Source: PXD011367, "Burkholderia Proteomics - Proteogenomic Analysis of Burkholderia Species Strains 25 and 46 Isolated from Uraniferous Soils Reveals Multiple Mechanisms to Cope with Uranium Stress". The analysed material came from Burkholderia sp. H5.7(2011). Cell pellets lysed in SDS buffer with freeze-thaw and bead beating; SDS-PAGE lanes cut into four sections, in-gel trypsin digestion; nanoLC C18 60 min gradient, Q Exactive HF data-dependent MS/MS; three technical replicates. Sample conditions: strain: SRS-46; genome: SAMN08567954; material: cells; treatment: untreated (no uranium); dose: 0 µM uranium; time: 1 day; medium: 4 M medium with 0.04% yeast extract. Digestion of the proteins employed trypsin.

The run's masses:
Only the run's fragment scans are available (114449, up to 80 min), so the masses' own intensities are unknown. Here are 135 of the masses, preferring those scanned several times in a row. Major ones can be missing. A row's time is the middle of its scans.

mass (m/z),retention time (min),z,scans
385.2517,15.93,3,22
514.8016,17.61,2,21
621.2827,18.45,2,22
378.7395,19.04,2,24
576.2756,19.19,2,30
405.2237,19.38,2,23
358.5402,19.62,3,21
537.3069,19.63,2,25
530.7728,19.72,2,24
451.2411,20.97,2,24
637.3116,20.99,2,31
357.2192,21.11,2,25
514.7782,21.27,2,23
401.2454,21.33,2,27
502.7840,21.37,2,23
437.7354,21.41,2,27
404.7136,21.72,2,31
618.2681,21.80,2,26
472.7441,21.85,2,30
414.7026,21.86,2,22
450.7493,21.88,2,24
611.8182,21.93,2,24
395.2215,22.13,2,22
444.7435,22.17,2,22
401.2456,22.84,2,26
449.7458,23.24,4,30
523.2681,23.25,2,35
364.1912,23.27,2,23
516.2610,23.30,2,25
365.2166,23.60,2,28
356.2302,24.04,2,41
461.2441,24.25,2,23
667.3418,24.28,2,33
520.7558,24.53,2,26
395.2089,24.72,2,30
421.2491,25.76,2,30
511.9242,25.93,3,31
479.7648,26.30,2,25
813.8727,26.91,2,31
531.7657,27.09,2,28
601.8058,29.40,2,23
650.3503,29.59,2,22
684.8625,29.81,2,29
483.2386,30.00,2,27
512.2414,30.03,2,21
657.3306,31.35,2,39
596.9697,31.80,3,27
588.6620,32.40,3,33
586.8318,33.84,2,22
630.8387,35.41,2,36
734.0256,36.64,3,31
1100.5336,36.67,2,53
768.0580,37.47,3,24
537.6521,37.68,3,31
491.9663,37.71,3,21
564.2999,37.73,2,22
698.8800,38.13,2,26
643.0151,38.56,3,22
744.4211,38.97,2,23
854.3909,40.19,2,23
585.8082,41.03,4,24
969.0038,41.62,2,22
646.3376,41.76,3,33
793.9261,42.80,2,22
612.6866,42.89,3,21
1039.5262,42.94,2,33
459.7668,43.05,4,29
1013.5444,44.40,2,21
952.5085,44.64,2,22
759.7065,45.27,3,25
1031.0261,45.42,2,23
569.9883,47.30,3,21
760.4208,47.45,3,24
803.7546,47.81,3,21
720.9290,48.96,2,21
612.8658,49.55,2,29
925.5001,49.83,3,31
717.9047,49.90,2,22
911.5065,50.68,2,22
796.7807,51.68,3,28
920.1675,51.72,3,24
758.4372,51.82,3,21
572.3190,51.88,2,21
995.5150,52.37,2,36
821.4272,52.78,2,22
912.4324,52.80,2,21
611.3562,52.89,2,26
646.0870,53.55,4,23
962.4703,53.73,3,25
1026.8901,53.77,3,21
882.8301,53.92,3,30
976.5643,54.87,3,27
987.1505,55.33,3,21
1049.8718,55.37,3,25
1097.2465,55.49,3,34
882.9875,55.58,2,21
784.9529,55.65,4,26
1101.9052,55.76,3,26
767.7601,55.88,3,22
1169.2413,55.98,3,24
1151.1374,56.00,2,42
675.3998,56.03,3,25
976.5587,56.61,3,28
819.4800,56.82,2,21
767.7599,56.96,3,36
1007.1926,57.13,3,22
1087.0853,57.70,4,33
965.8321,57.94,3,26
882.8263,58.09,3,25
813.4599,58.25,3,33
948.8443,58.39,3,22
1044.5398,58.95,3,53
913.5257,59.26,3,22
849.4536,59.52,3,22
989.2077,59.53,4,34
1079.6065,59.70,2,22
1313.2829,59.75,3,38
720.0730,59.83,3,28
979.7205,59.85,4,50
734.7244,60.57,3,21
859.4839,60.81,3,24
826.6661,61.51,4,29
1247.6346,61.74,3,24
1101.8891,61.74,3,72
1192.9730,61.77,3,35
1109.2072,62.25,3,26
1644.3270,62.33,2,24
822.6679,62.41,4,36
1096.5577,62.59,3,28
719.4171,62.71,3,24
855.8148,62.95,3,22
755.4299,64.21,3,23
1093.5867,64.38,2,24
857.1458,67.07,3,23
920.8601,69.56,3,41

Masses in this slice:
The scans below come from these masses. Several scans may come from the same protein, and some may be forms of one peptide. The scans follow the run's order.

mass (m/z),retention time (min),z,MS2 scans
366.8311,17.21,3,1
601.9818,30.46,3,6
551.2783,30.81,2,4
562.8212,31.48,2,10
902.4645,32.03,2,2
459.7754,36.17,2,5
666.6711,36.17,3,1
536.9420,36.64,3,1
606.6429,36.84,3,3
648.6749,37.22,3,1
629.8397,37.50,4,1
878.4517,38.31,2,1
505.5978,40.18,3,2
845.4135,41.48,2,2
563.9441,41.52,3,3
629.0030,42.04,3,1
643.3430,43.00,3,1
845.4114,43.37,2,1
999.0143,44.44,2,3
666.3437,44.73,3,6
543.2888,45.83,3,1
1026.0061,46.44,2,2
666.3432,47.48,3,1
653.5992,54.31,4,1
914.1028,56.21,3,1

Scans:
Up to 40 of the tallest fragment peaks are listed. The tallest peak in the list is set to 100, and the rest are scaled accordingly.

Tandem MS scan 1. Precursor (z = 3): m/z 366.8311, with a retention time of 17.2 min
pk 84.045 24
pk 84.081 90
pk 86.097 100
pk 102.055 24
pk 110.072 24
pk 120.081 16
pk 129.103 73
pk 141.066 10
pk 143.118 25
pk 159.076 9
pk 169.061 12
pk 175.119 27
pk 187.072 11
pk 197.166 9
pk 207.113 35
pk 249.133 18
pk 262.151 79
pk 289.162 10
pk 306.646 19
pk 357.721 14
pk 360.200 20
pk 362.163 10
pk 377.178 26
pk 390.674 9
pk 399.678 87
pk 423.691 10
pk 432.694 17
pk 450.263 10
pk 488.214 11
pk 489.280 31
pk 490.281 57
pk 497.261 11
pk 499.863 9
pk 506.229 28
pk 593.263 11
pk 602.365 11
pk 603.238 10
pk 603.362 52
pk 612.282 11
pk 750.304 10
Peptide candidates:
- SFRDSEDSR | confident
From: EvpB family type VI secretion protein (WK57_02250, A0A119IE23, Burkholderia ubonensis)
Peak annotations:
175.119  y1
262.151  y2
377.178  y3
432.694  y7^2+
593.263  b5
488.214  y4-H2O
423.691  y7-H2O^2+
207.113  a2
84.045  immonium E-H2O
102.055  immonium E
120.081  immonium F

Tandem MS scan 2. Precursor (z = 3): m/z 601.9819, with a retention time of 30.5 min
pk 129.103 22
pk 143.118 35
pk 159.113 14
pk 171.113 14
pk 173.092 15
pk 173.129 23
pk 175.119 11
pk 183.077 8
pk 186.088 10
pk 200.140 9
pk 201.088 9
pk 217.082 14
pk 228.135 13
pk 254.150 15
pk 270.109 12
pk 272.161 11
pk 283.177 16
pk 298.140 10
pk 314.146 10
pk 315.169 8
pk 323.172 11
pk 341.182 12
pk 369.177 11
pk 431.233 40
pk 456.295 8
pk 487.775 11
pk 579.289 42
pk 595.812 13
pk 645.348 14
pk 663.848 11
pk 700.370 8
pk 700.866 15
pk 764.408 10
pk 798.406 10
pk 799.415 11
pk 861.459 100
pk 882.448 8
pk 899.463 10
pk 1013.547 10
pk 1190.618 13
Peptide candidates:
- EASVQVSEIPGKPGSYR | confident
From: EvpB family type VI secretion protein (WK57_02250, A0A119IE23, Burkholderia ubonensis)
Peak annotations:
175.119  y1
579.289  y5
764.408  y7
861.459  y8
431.233  y8^2+
487.775  y9^2+
1190.618  y11
595.812  y11^2+
645.348  y12^2+
201.088  b2
700.370  y13-H2O^2+
700.866  y13-NH3^2+
183.077  b2-H2O
270.109  b3-H2O
369.177  b4-H2O
173.092  a2
200.140  internal VQ-CO
217.082  internal SE
228.135  internal VQ
283.177  internal PGK
315.169  internal SVQ

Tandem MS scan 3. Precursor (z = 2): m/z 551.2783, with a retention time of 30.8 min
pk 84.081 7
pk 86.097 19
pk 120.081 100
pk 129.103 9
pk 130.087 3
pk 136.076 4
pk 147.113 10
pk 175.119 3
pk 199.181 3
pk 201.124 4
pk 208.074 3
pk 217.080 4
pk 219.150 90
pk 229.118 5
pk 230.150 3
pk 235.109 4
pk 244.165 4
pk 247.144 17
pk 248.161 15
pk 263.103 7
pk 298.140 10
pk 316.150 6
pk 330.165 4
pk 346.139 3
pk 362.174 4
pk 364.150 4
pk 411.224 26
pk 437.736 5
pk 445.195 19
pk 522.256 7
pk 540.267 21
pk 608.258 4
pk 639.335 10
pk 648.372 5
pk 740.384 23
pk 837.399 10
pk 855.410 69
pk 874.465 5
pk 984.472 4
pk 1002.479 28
Peptide candidates:
- VFDTVEYTK | confident
From: EvpB family type VI secretion protein (WK57_02250, A0A119IE23, Burkholderia ubonensis)
Peak annotations:
147.113  y1
248.161  y2
411.224  y3
540.267  y4
639.335  y5
740.384  y6
855.410  y7
1002.479  y8
247.144  b2
362.174  b3
129.103  y1-H2O
130.087  y1-NH3
230.150  y2-H2O
522.256  y4-H2O
837.399  y7-H2O
984.472  y8-H2O
219.150  a2
201.124  internal TV
217.080  internal DT
229.118  internal VE
235.109  internal FD-CO
263.103  internal FD
298.140  internal DTV-H2O
316.150  internal DTV
330.165  internal TVE
346.139  internal FDT-H2O
364.150  internal FDT
445.195  internal DTVE
84.081  immonium K-NH3
120.081  immonium F
136.076  immonium Y

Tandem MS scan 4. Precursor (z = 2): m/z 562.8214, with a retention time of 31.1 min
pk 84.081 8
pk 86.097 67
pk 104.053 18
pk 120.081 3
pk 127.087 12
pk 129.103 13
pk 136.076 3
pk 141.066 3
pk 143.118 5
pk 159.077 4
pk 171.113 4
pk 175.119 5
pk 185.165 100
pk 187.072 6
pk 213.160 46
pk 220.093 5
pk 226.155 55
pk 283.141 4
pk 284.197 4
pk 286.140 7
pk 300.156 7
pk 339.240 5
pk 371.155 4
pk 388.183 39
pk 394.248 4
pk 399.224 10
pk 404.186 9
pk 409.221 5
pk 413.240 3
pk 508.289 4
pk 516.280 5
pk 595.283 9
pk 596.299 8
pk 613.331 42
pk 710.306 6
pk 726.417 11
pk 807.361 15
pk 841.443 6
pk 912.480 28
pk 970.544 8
Peptide candidates:
- LVADLPKPANS | confident
From: EvpB family type VI secretion protein (WK57_02250, A0A119IE23, Burkholderia ubonensis)
Peak annotations:
220.093  y2
388.183  y4
516.280  y5
613.331  y6
726.417  y7
841.443  y8
912.480  y9
213.160  b2
284.197  b3
399.224  b4
371.155  y4-NH3
185.165  a2
143.118  internal VA-CO
159.077  internal AD-CO
171.113  internal VA
187.072  internal AD
226.155  internal PK
283.141  internal PAN
286.140  internal VAD
300.156  internal ADL
339.240  internal LPK
394.248  internal PKPA
508.289  internal PKPAN
84.081  immonium K-NH3
86.097  immonium L/I

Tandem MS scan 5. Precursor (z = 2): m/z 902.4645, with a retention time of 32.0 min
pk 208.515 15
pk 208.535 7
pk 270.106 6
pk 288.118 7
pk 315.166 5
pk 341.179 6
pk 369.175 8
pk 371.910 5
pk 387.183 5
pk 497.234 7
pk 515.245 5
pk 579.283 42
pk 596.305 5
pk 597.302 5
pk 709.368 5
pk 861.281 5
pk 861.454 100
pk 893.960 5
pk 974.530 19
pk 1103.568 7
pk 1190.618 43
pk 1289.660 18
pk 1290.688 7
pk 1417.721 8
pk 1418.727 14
Same neutral mass as scan 2, at another charge, but 2 min later. The peaks in common include that scan's y5, y8 and y11.
Peptide candidates:
- EASVQVSEIPGKPGSYR | confident
From: EvpB family type VI secretion protein (WK57_02250, A0A119IE23, Burkholderia ubonensis)
Peak annotations:
579.283  y5
861.454  y8
974.530  y9
1103.568  y10
1190.618  y11
1289.660  y12
1417.721  y13
709.368  y13^2+
288.118  b3
387.183  b4
515.245  b5
270.106  b3-H2O
369.175  b4-H2O
497.234  b5-H2O
596.305  b6-H2O
893.960  precursor-NH3^2+

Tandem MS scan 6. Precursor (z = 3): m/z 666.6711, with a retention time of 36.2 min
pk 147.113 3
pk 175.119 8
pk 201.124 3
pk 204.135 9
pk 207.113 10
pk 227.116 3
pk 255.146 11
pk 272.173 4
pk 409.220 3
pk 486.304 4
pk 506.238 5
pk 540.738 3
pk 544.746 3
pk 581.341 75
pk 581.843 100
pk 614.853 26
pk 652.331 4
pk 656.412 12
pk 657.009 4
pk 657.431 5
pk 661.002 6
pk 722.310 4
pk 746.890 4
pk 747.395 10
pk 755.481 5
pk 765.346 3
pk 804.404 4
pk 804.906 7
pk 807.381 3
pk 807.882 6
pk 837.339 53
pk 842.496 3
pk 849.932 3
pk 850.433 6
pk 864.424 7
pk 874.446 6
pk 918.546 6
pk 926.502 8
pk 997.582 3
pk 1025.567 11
Peptide candidates:
- SFRDSEDSRYVGLTLPR | confident
From: EvpB family type VI secretion protein (WK57_02250, A0A119IE23, Burkholderia ubonensis)
Peak annotations:
175.119  y1
272.173  y2
486.304  y4
656.412  y6
755.481  y7
918.546  y8
581.341  y10^2+
746.890  y13^2+
804.404  y14^2+
506.238  b4
722.310  b6
837.339  b7
540.738  b9^2+
807.381  b14^2+
255.146  y2-NH3
207.113  a2
661.002  precursor-NH3^3+
581.843  y10^2+ 13C
807.882  b14^2+ 13C

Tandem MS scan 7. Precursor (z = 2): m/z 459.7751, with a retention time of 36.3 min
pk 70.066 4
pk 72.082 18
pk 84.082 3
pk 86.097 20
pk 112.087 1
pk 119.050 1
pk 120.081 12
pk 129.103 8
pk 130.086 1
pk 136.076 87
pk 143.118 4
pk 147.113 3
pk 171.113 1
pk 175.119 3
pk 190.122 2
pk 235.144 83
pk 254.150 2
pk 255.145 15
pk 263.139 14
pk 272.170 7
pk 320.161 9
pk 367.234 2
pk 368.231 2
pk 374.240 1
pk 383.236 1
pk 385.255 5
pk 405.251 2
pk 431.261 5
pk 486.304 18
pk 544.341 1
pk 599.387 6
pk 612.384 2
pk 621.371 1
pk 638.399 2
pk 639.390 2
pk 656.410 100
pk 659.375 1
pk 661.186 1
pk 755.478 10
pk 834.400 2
Compared with scan 6, the neutral mass is about 1079.46 Da lighter. The peaks in common include that scan's y1, y2, y4, y6 and y7.
Peptide candidates:
- YVGLTLPR | confident
From: EvpB family type VI secretion protein (WK57_02250, A0A119IE23, Burkholderia ubonensis)
Peak annotations:
175.119  y1
272.170  y2
385.255  y3
486.304  y4
599.387  y5
656.410  y6
755.478  y7
263.139  b2
320.161  b3
255.145  y2-NH3
368.231  y3-NH3
638.399  y6-H2O
235.144  a2
143.118  internal GL-CO
171.113  internal GL
70.066  immonium P
72.082  immonium V
86.097  immonium L/I
112.087  immonium R-NH3
136.076  immonium Y

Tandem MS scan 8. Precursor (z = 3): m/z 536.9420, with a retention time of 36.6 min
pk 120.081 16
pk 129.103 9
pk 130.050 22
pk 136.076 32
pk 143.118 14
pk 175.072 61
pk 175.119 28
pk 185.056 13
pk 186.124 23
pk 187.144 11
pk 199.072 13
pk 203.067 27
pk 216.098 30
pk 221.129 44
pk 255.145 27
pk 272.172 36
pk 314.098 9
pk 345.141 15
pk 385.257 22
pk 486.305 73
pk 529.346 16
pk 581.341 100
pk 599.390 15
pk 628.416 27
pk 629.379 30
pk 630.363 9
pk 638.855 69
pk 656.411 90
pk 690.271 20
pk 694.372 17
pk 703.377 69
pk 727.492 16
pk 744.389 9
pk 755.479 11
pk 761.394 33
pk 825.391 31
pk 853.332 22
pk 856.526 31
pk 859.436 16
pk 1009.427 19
Peptide candidates:
- DSEDSRYVGLTLPR as its M+1 isotope | confident
From: EvpB family type VI secretion protein (WK57_02250, A0A119IE23, Burkholderia ubonensis)
Peak annotations:
175.119  y1
272.172  y2
385.257  y3
486.305  y4
599.390  y5
656.411  y6
755.479  y7
581.341  y10^2+
638.855  y11^2+
703.377  y12^2+
203.067  b2
690.271  b6
853.332  b7
1009.427  b9
255.145  y2-NH3
694.372  y12-H2O^2+
185.056  b2-H2O
314.098  b3-H2O
175.072  a2
136.076  immonium Y

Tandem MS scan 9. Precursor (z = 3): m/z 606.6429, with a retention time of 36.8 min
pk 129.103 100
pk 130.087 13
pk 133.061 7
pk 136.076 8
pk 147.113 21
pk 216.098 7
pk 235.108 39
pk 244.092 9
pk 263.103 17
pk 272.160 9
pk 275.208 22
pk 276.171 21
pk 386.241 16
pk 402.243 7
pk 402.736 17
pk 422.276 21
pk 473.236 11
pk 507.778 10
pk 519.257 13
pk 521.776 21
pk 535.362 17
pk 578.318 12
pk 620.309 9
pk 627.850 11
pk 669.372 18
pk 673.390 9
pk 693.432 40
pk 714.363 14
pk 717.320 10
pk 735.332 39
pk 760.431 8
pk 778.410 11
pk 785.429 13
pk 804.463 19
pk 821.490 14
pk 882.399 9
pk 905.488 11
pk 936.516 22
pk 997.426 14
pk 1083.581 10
Peptide candidates:
- DFKGASEFDQSALFKK | confident
From: a variant or close relative of EvpB family type VI secretion protein (WK57_02250, A0A119IE23, Burkholderia ubonensis)
Peak annotations:
147.113  y1
275.208  y2
422.276  y3
535.362  y4
693.432  y6
821.490  y7
936.516  y8
1083.581  y9
714.363  y13^2+
778.410  y14^2+
263.103  b2
519.257  b5
735.332  b7
882.399  b8
997.426  b9
129.103  y1-H2O
130.087  y1-NH3
804.463  y7-NH3
402.243  y7-H2O^2+
402.736  y7-NH3^2+
216.098  b4-NH3^2+
717.320  b7-H2O
235.108  a2
244.092  internal DQ
272.160  internal SAL
276.171  internal FK

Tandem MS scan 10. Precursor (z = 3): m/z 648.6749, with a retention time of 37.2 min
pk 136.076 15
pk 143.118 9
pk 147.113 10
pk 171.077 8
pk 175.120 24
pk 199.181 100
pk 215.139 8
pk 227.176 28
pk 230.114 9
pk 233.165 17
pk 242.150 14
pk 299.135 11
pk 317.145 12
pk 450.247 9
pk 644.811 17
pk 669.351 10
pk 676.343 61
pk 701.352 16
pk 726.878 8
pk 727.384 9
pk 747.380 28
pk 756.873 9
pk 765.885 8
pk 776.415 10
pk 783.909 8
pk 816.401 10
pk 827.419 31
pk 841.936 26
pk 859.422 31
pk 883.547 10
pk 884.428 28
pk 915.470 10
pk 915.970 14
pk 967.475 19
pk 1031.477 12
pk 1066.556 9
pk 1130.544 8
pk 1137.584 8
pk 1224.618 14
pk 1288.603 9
Peptide candidates:
- LISTQLSAVM(+15.99)HAPEFQR | confident
From: a variant or close relative of EvpB family type VI secretion protein (WK57_02250, A0A119IE23, Burkholderia ubonensis)
Peak annotations:
175.120  y1
450.247  y3
676.343  y5
747.380  y6
1031.477  y8
1130.544  y9
1288.603  y11
644.811  y11^2+
701.352  y12^2+
859.422  y15^2+
915.970  y16^2+
227.176  b2
967.475  y8-CH4SO
1137.584  y10-CH4SO
1224.618  y11-CH4SO
669.351  y12-CH4SO^2+
756.873  y13-NH3^2+
827.419  y15-CH4SO^2+
199.181  a2
230.114  internal TQ
242.150  internal QL
299.135  internal STQ-H2O
317.145  internal STQ

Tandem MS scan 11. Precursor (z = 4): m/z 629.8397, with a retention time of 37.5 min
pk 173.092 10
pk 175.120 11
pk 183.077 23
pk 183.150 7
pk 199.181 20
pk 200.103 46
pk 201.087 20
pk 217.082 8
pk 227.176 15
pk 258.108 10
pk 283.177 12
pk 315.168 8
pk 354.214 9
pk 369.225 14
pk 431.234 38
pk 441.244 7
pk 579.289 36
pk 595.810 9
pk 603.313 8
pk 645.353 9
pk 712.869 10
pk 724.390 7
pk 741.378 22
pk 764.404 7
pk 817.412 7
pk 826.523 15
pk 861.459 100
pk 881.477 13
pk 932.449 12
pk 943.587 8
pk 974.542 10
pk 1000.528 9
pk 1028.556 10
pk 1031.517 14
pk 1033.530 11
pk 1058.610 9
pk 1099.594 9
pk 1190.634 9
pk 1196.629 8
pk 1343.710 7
Compared with scan 2, this peptide measures about 712.41 Da heavier. Recurring here: scan 2's y1, y5, y7, y8, y8^2+, y11, y11^2+ and y12^2+.
Peptide candidates:
- AQFPLREASVQVSEIPGKPGSYR | fairly confident
From: EvpB family type VI secretion protein (WK57_02250, A0A119IE23, Burkholderia ubonensis)
Peak annotations:
175.120  y1
579.289  y5
764.404  y7
861.459  y8
431.234  y8^2+
974.542  y9
1190.634  y11
595.810  y11^2+
645.353  y12^2+
200.103  b2
1000.528  b9
1099.594  b10
1028.556  y19-NH3^2+
183.077  b2-NH3
173.092  internal EA-CO
201.087  internal EA
217.082  internal SE
283.177  internal PGK
315.168  internal SVQ

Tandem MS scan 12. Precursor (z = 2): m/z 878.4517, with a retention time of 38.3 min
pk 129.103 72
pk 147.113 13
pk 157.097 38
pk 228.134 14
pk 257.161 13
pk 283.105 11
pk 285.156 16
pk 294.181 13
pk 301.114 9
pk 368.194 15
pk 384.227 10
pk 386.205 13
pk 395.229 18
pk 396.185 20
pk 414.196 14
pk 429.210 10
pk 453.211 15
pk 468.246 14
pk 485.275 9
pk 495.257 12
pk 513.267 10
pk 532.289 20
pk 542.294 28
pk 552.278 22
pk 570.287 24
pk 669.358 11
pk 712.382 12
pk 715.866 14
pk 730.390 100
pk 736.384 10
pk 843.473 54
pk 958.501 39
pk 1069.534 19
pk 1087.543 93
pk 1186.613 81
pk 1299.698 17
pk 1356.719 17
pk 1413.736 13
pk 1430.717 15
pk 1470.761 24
Peptide candidates:
- GVEGGGLVEDLPTHTFK | confident
From: EvpB family type VI secretion protein (WK57_02250, A0A119IE23, Burkholderia ubonensis) (or a close relative)
Peak annotations:
147.113  y1
294.181  y2
395.229  y3
532.289  y4
730.390  y6
843.473  y7
958.501  y8
1087.543  y9
1186.613  y10
1299.698  y11
1356.719  y12
1413.736  y13
1470.761  y14
157.097  b2
570.287  b7
669.358  b8
712.382  y6-H2O
1069.534  y9-H2O
552.278  b7-H2O
129.103  a2
542.294  a7
228.134  internal GGL
285.156  internal GGGL
301.114  internal EGGG

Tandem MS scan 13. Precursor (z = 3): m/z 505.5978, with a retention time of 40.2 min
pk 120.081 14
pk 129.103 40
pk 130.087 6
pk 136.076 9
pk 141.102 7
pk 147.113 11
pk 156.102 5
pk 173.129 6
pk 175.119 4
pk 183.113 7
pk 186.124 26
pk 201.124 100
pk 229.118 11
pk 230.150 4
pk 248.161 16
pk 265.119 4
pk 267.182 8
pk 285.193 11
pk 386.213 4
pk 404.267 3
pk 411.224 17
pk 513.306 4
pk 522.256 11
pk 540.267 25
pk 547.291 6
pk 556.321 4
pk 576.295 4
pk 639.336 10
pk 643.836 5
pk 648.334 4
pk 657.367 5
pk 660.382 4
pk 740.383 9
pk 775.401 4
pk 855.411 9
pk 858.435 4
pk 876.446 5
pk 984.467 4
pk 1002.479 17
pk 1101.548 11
Relative to scan 3, the neutral mass is about 413.23 Da heavier. Shared peaks include that scan's y1, y2, y3, y4, y5, y6, y7 and y8. Shifted by that mass: that scan's b3 to 775.401 (b7 here).
Peptide candidates:
- DLGKVFDTVEYTK | confident
From: EvpB family type VI secretion protein (WK57_02250, A0A119IE23, Burkholderia ubonensis)
Peak annotations:
147.113  y1
248.161  y2
411.224  y3
540.267  y4
639.336  y5
740.383  y6
855.411  y7
1002.479  y8
1101.548  y9
643.836  y11^2+
229.118  b2
513.306  b5
775.401  b7
876.446  b8
129.103  y1-H2O
130.087  y1-NH3
230.150  y2-H2O
522.256  y4-H2O
984.467  y8-H2O
858.435  b8-H2O
201.124  a2
186.124  internal GK
265.119  internal YT
285.193  internal GKV
120.081  immonium F
136.076  immonium Y

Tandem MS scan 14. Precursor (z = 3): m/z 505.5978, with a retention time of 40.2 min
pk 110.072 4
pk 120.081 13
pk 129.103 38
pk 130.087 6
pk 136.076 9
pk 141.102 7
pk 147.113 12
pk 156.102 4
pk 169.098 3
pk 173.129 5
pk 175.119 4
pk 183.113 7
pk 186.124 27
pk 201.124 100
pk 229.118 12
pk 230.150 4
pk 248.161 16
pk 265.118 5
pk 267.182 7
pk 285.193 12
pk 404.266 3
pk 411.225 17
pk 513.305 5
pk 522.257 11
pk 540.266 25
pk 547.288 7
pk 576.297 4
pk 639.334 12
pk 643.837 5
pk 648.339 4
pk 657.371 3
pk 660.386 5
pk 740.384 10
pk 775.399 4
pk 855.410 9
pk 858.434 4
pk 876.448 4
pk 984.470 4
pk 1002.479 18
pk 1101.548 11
The same precursor as scan 13 and at about the same time. Shared peaks include scan 13's y3, y4, y5, y6, y7, y8, y9 and y11^2+.
Peptide candidates:
- DLGKVFDTVEYTK | confident
From: EvpB family type VI secretion protein (WK57_02250, A0A119IE23, Burkholderia ubonensis)
Peak annotations:
147.113  y1
248.161  y2
411.225  y3
540.266  y4
639.334  y5
740.384  y6
855.410  y7
1002.479  y8
1101.548  y9
643.837  y11^2+
229.118  b2
513.305  b5
775.399  b7
876.448  b8
129.103  y1-H2O
130.087  y1-NH3
230.150  y2-H2O
522.257  y4-H2O
984.470  y8-H2O
858.434  b8-H2O
201.124  a2
186.124  internal GK
265.118  internal YT
285.193  internal GKV
120.081  immonium F
136.076  immonium Y

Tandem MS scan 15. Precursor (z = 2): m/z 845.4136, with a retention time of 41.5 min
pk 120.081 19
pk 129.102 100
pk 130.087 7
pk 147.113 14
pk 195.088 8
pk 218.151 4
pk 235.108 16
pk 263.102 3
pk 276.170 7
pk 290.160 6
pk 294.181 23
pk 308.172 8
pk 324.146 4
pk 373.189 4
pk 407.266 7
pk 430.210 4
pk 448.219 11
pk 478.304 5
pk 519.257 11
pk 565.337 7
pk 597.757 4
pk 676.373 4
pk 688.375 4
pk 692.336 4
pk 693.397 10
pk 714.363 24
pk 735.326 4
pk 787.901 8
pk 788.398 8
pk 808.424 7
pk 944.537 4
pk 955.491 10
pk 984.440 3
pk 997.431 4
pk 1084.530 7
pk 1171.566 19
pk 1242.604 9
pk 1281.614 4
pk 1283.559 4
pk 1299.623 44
Relative to scan 9, this peptide measures about 128.09 Da lighter. Recurring here: scan 9's b2, b5, b7, b9 and y1. Moved by the same mass: scan 9's y3 to 294.181 (y2 here), y4 to 407.266 (y3 here), y6 to 565.337 (y5 here), y7 to 693.397 (y6 here), y8 to 808.424 (y7 here).
Peptide candidates:
- DFKGASEFDQSALFK | confident
From: a variant or close relative of EvpB family type VI secretion protein (WK57_02250, A0A119IE23, Burkholderia ubonensis)
Peak annotations:
147.113  y1
294.181  y2
407.266  y3
478.304  y4
565.337  y5
693.397  y6
808.424  y7
955.491  y8
1084.530  y9
1171.566  y10
1242.604  y11
1299.623  y12
714.363  y13^2+
787.901  y14^2+
263.102  b2
448.219  b4
519.257  b5
735.326  b7
997.431  b9
1283.559  b12
129.102  y1-H2O
130.087  y1-NH3
276.170  y2-H2O
676.373  y6-NH3
1281.614  y12-H2O
373.189  b3-H2O
430.210  b4-H2O
597.757  b11-H2O^2+
235.108  a2
120.081  immonium F
788.398  y14^2+ 13C

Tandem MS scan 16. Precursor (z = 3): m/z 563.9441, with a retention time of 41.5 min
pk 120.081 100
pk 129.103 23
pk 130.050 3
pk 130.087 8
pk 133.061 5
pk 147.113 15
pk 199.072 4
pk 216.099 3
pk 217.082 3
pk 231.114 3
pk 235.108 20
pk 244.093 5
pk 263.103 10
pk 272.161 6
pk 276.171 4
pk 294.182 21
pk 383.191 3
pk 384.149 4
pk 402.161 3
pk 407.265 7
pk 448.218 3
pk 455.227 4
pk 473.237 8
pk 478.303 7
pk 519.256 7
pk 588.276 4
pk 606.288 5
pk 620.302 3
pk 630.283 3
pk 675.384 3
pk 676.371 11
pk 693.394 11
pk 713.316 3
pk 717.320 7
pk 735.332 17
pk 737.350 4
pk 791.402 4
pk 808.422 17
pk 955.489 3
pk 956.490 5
The same neutral mass as scan 15, at another charge and at about the same time. The peaks in common include scan 15's b7, y1, y2, y3, y4, y6, y7 and y8.
Peptide candidates:
- DFKGASEFDQSALFK | confident
From: a variant or close relative of EvpB family type VI secretion protein (WK57_02250, A0A119IE23, Burkholderia ubonensis)
Peak annotations:
147.113  y1
294.182  y2
407.265  y3
478.303  y4
693.394  y6
808.422  y7
955.489  y8
263.103  b2
448.218  b4
519.256  b5
606.288  b6
735.332  b7
129.103  y1-H2O
130.087  y1-NH3
276.171  y2-H2O
675.384  y6-H2O
676.371  y6-NH3
791.402  y7-NH3
216.099  b4-NH3^2+
588.276  b6-H2O
717.320  b7-H2O
235.108  a2
199.072  internal SE-H2O
217.082  internal SE
244.093  internal DQ
272.161  internal SAL
402.161  internal DQSA
120.081  immonium F

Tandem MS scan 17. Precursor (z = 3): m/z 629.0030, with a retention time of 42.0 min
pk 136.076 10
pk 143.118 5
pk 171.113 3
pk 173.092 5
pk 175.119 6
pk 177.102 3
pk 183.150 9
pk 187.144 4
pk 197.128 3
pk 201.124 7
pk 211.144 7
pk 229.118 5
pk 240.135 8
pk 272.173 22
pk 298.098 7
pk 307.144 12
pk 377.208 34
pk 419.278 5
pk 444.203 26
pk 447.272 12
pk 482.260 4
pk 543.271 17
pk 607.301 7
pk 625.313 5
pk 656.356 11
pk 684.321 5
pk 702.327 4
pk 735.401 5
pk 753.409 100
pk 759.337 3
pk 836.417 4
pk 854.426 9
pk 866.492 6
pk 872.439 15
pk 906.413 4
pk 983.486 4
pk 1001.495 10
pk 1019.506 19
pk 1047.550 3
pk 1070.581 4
Peptide candidates:
- EKELSDLGFIPLVHC(+57.02)K | confident
From: EvpB family type VI secretion protein (WK57_02250, A0A119IE23, Burkholderia ubonensis)
Peak annotations:
307.144  y2
444.203  y3
543.271  y4
656.356  y5
753.409  y6
377.208  y6^2+
866.492  y7
1070.581  y9
702.327  b6
872.439  b8
1019.506  b9
240.135  b2-H2O
482.260  b4-H2O
684.321  b6-H2O
854.426  b8-H2O
1001.495  b9-H2O
143.118  internal LG-CO
171.113  internal LG
183.150  internal IP-CO
201.124  internal LS
211.144  internal IP
229.118  internal DL
298.098  internal HC(+57.02)
447.272  internal PLVH
607.301  internal PLVHC(+57.02)

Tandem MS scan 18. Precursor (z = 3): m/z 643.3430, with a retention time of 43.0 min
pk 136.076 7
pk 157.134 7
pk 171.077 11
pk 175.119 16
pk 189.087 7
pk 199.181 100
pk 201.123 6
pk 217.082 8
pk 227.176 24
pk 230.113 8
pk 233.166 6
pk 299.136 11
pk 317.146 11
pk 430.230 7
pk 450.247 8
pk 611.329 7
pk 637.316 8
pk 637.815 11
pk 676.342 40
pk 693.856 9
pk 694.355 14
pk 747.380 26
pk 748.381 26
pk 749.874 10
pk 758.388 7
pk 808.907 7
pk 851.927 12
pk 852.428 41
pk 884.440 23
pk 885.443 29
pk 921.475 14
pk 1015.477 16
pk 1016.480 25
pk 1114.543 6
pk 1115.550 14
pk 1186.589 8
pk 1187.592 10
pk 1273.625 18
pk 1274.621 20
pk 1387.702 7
Against scan 10, the neutral mass is about 16.00 Da lighter. Shared peaks include scan 10's b2, y1, y3, y5 and y6. Shifted by that mass: that scan's y8 to 1015.477, y9 to 1114.543.
Peptide candidates:
- LISTQLSAVMHAPEFQR | confident
From: a variant or close relative of EvpB family type VI secretion protein (WK57_02250, A0A119IE23, Burkholderia ubonensis)
Peak annotations:
175.119  y1
450.247  y3
676.342  y5
747.380  y6
884.440  y7
1015.477  y8
1114.543  y9
227.176  b2
748.381  y13-H2O^2+
199.181  a2
171.077  internal ST-H2O
189.087  internal ST
201.123  internal IS
230.113  internal TQ
299.136  internal STQ-H2O
317.146  internal STQ
430.230  internal ISTQ

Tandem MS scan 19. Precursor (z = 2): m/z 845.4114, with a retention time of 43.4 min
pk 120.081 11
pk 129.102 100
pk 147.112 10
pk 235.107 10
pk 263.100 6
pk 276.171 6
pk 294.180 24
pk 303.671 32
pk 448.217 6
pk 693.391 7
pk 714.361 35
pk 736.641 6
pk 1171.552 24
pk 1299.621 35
The same neutral mass as scan 16, at another charge, but 2 min later. Shared peaks include that scan's b2, b4, y1, y2 and y6.
Peptide candidates:
- DFKGASEFDQSALFK | confident
From: a variant or close relative of EvpB family type VI secretion protein (WK57_02250, A0A119IE23, Burkholderia ubonensis)
Peak annotations:
147.112  y1
294.180  y2
693.391  y6
1171.552  y10
1299.621  y12
714.361  y13^2+
263.100  b2
448.217  b4
129.102  y1-H2O
276.171  y2-H2O
235.107  a2
120.081  immonium F

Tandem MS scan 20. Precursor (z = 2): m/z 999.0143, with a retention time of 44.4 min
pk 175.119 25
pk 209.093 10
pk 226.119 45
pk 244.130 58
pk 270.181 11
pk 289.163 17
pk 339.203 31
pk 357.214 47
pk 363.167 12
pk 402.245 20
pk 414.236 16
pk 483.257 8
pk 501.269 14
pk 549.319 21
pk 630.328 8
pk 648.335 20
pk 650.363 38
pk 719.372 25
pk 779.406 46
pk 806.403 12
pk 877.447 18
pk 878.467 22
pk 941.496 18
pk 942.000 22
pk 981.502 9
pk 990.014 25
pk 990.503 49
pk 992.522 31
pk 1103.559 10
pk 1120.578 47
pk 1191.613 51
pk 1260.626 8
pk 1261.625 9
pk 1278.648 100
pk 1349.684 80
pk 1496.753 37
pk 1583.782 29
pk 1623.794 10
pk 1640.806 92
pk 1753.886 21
Peptide candidates:
- DKIGSFASAQNVETFLNR | confident
From: EvpB family type VI secretion protein (WK57_02250, A0A119IE23, Burkholderia ubonensis)
Peak annotations:
175.119  y1
289.163  y2
402.245  y3
549.319  y4
650.363  y5
779.406  y6
878.467  y7
992.522  y8
1120.578  y9
1191.613  y10
1278.648  y11
1349.684  y12
1496.753  y13
1583.782  y14
1640.806  y15
1753.886  y16
941.496  y17^2+
244.130  b2
357.214  b3
414.236  b4
501.269  b5
648.335  b6
719.372  b7
806.403  b8
877.447  b9
1103.559  y9-NH3
1260.626  y11-H2O
1261.625  y11-NH3
1623.794  y15-NH3
226.119  b2-H2O
339.203  b3-H2O
483.257  b5-H2O
630.328  b6-H2O
990.503  precursor-NH3^2+
363.167  internal GSFA
942.000  y17^2+ 13C

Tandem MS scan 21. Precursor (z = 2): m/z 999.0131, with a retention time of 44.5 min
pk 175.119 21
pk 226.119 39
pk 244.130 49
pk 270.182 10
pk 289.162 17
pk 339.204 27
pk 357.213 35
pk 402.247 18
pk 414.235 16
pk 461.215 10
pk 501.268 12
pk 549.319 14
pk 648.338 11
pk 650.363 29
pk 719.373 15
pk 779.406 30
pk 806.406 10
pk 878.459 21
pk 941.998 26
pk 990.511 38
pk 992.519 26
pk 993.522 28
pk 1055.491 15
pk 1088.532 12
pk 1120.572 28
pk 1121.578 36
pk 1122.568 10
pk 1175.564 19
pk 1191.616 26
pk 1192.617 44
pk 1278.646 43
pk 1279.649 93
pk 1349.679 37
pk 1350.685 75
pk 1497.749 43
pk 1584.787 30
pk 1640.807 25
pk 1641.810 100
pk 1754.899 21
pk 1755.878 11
Same precursor as scan 20 and at about the same time. Shared peaks include scan 20's y5, y6, y8, y9, y10, y11, y12 and y15.
Peptide candidates:
- DKIGSFASAQNVETFLNR | confident
From: EvpB family type VI secretion protein (WK57_02250, A0A119IE23, Burkholderia ubonensis)
Peak annotations:
175.119  y1
289.162  y2
402.247  y3
549.319  y4
650.363  y5
779.406  y6
992.519  y8
1120.572  y9
1191.616  y10
1278.646  y11
1349.679  y12
1640.807  y15
244.130  b2
357.213  b3
414.235  b4
501.268  b5
648.338  b6
719.373  b7
806.406  b8
226.119  b2-H2O
339.204  b3-H2O
993.522  y8 13C
1121.578  y9 13C

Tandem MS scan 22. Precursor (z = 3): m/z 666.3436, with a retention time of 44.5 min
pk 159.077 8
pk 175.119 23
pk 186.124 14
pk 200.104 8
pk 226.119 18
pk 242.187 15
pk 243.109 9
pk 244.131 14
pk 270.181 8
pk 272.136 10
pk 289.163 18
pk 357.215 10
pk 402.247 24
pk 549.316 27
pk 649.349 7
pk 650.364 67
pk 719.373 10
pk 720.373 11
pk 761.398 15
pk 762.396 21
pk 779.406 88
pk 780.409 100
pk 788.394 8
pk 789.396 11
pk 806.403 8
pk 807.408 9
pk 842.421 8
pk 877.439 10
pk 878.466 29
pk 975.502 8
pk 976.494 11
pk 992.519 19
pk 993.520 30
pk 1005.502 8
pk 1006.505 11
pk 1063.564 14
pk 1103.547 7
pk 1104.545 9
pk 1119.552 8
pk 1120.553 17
Same neutral mass as scan 21, in a different charge state and at about the same time. Shared peaks include that scan's b8, y1, y2, y3, y4, y5, y6 and y8.
Peptide candidates:
- DKIGSFASAQNVETFLNR | confident
From: EvpB family type VI secretion protein (WK57_02250, A0A119IE23, Burkholderia ubonensis)
Peak annotations:
175.119  y1
289.163  y2
402.247  y3
549.316  y4
650.364  y5
779.406  y6
992.519  y8
244.131  b2
357.215  b3
719.373  b7
806.403  b8
877.439  b9
1005.502  b10
1119.552  b11
272.136  y2-NH3
761.398  y6-H2O
1103.547  y9-NH3
226.119  b2-H2O
788.394  b8-H2O
159.077  internal AS
200.104  internal AQ
242.187  internal KI
243.109  internal QN
1104.545  y9-NH3 13C

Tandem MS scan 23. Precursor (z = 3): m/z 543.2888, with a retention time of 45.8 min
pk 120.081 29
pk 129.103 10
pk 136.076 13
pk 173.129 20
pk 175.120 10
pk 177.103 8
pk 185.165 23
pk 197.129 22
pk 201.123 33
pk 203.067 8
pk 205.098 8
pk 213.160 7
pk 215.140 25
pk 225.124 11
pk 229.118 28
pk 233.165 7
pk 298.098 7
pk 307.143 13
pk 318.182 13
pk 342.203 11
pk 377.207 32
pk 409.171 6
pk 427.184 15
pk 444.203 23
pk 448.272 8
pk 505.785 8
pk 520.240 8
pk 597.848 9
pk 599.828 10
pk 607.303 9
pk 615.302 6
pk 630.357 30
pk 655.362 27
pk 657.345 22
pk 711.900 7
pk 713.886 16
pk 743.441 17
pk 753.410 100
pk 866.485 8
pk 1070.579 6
Against scan 17, the neutral mass is about 257.14 Da lighter. Recurring here: scan 17's y2, y3, y6, y6^2+, y7 and y9. Shifted by that mass: that scan's b8 to 615.302 (b6 here).
Peptide candidates:
- ELSDLGFIPLVHC(+57.02)K | fairly confident
From: EvpB family type VI secretion protein (WK57_02250, A0A119IE23, Burkholderia ubonensis)
Peak annotations:
307.143  y2
444.203  y3
753.410  y6
377.207  y6^2+
866.485  y7
1070.579  y9
615.302  b6
129.103  y1-H2O
225.124  b2-H2O
427.184  b4-H2O
215.140  a2
318.182  internal LGF
607.303  internal PLVHC(+57.02)
120.081  immonium F

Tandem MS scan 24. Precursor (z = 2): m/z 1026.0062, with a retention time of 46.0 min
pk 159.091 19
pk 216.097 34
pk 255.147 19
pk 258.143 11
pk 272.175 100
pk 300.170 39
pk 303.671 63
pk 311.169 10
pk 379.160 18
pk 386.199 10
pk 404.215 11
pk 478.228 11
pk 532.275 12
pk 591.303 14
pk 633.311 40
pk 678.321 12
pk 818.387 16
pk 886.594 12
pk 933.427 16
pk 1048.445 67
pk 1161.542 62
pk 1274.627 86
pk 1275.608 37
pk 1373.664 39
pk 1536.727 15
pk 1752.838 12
Peptide candidates:
- WISQYVLLDDNATQEQK | confident
From: EvpB family type VI secretion protein (WK57_02250, A0A119IE23, Burkholderia ubonensis)
Peak annotations:
404.215  y3
532.275  y4
633.311  y5
818.387  y7
933.427  y8
1048.445  y9
1161.542  y10
1274.627  y11
1373.664  y12
1536.727  y13
300.170  b2
678.321  b5
258.143  y2-NH3
386.199  y3-H2O
272.175  a2
216.097  internal SQ
379.160  internal SQY
478.228  internal SQYV
159.091  immonium W

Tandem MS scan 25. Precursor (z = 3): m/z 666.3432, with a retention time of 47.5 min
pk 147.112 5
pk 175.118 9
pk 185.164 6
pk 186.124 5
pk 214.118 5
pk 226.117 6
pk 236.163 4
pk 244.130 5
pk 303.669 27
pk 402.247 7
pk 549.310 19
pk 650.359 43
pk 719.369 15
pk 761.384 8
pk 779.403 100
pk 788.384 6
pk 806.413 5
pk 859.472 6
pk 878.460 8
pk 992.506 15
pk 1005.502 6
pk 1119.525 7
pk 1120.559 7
The same precursor as scan 22, but 3 min later. The peaks in common include that scan's b8, b10, y1, y3, y4, y5, y6 and y8.
Peptide candidates:
- DKIGSFASAQNVETFLNR | confident
From: EvpB family type VI secretion protein (WK57_02250, A0A119IE23, Burkholderia ubonensis)
Peak annotations:
175.118  y1
402.247  y3
549.310  y4
650.359  y5
779.403  y6
878.460  y7
992.506  y8
1120.559  y9
244.130  b2
719.369  b7
806.413  b8
1005.502  b10
1119.525  b11
761.384  y6-H2O
226.117  b2-H2O
788.384  b8-H2O
186.124  internal NV-CO
214.118  internal NV

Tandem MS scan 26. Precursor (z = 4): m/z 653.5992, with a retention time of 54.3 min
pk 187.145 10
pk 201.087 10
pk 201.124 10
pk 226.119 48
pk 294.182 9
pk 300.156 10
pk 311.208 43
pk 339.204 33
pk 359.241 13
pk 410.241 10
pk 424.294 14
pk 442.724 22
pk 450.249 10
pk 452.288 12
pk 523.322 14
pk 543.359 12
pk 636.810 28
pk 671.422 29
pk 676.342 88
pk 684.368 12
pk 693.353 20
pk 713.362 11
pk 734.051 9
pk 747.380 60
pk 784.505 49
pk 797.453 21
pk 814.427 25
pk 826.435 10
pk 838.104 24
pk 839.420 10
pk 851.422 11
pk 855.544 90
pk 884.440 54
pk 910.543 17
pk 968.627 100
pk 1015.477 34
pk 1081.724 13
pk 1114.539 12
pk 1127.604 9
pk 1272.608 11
Against scan 18, the neutral mass is about 683.36 Da heavier. Shared peaks include that scan's y3, y5, y6, y7, y8 and y9. Shifted by that mass: that scan's b2 to 910.543 (b8 here).
Peptide candidates:
- VAELDRLISTQLSAVMHAPEFQR | confident
From: a variant or close relative of EvpB family type VI secretion protein (WK57_02250, A0A119IE23, Burkholderia ubonensis)
Peak annotations:
450.249  y3
676.342  y5
747.380  y6
884.440  y7
442.724  y7^2+
1015.477  y8
1114.539  y9
1272.608  y11
636.810  y11^2+
693.353  y12^2+
851.422  y15^2+
814.427  y21^3+
838.104  y22^3+
300.156  b3
684.368  b6
797.453  b7
910.543  b8
201.087  internal AE
201.124  internal IS

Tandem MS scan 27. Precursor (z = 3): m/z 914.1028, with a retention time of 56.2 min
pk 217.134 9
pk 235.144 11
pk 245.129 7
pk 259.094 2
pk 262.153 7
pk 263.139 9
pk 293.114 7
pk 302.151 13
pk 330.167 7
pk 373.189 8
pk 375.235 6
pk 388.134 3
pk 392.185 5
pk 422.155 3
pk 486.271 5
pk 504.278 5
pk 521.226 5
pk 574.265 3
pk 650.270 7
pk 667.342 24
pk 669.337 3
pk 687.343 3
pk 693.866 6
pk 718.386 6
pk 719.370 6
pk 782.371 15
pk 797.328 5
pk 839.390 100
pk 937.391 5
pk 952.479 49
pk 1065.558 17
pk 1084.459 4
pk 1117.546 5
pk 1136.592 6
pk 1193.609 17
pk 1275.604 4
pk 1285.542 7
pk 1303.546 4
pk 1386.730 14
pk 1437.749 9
Peptide candidates:
- VYEEEFGTFGGSPFGALIGDYEISR | confident
From: EvpB family type VI secretion protein (WK57_02250, A0A119IE23, Burkholderia ubonensis)
Peak annotations:
262.153  y2
375.235  y3
504.278  y4
667.342  y5
782.371  y6
839.390  y7
952.479  y8
1065.558  y9
1136.592  y10
1193.609  y11
1437.749  y13
719.370  y13^2+
263.139  b2
392.185  b3
521.226  b4
650.270  b5
797.328  b6
1303.546  b12
486.271  y4-H2O
245.129  b2-H2O
937.391  b8-H2O
1084.459  b9-H2O
1285.542  b12-H2O
235.144  a2
259.094  internal EE
293.114  internal YE
302.151  internal PFG
330.167  internal EIS
373.189  internal PFGA
388.134  internal EEE
422.155  internal YEE

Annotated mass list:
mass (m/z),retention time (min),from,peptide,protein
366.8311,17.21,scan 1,SFRDSEDSR,EvpB family type VI secretion protein (A0A119IE23)
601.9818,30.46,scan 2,EASVQVSEIPGKPGSYR,EvpB family type VI secretion protein (A0A119IE23)
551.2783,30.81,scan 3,VFDTVEYTK,EvpB family type VI secretion protein (A0A119IE23)
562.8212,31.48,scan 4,LVADLPKPANS,EvpB family type VI secretion protein (A0A119IE23)
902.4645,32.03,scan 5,EASVQVSEIPGKPGSYR,EvpB family type VI secretion protein (A0A119IE23)
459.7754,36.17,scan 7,YVGLTLPR,EvpB family type VI secretion protein (A0A119IE23)
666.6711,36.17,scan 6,SFRDSEDSRYVGLTLPR,EvpB family type VI secretion protein (A0A119IE23)
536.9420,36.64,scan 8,DSEDSRYVGLTLPR as its M+1 isotope,EvpB family type VI secretion protein (A0A119IE23)
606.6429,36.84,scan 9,DFKGASEFDQSALFKK,a variant or close relative of EvpB family type VI secretion protein (A0A119IE23)
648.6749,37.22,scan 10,LISTQLSAVM(+15.99)HAPEFQR,a variant or close relative of EvpB family type VI secretion protein (A0A119IE23)
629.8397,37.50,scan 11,AQFPLREASVQVSEIPGKPGSYR,EvpB family type VI secretion protein (A0A119IE23)
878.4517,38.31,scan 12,GVEGGGLVEDLPTHTFK,EvpB family type VI secretion protein (A0A119IE23) (or a close relative)
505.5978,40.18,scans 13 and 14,DLGKVFDTVEYTK,EvpB family type VI secretion protein (A0A119IE23)
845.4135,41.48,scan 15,DFKGASEFDQSALFK,a variant or close relative of EvpB family type VI secretion protein (A0A119IE23)
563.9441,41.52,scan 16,DFKGASEFDQSALFK,a variant or close relative of EvpB family type VI secretion protein (A0A119IE23)
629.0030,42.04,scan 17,EKELSDLGFIPLVHC(+57.02)K,EvpB family type VI secretion protein (A0A119IE23)
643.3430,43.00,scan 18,LISTQLSAVMHAPEFQR,a variant or close relative of EvpB family type VI secretion protein (A0A119IE23)
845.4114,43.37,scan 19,DFKGASEFDQSALFK,a variant or close relative of EvpB family type VI secretion protein (A0A119IE23)
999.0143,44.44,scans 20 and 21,DKIGSFASAQNVETFLNR,EvpB family type VI secretion protein (A0A119IE23)
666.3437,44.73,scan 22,DKIGSFASAQNVETFLNR,EvpB family type VI secretion protein (A0A119IE23)
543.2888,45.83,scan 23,ELSDLGFIPLVHC(+57.02)K,EvpB family type VI secretion protein (A0A119IE23)
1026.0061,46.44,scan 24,WISQYVLLDDNATQEQK,EvpB family type VI secretion protein (A0A119IE23)
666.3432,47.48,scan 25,DKIGSFASAQNVETFLNR,EvpB family type VI secretion protein (A0A119IE23)
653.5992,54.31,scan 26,VAELDRLISTQLSAVMHAPEFQR,a variant or close relative of EvpB family type VI secretion protein (A0A119IE23)
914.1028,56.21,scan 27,VYEEEFGTFGGSPFGALIGDYEISR,EvpB family type VI secretion protein (A0A119IE23)

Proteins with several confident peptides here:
- Scans 1, 2, 3, 4, 5, 6, 7, 8, 9, 10, 11, 12, 13, 14, 15, 16, 17, 18, 19, 20, 21, 22, 23, 24, 25, 26 and 27: 19 peptides of EvpB family type VI secretion protein (WK57_02250, A0A119IE23, Burkholderia ubonensis) or of its close relatives.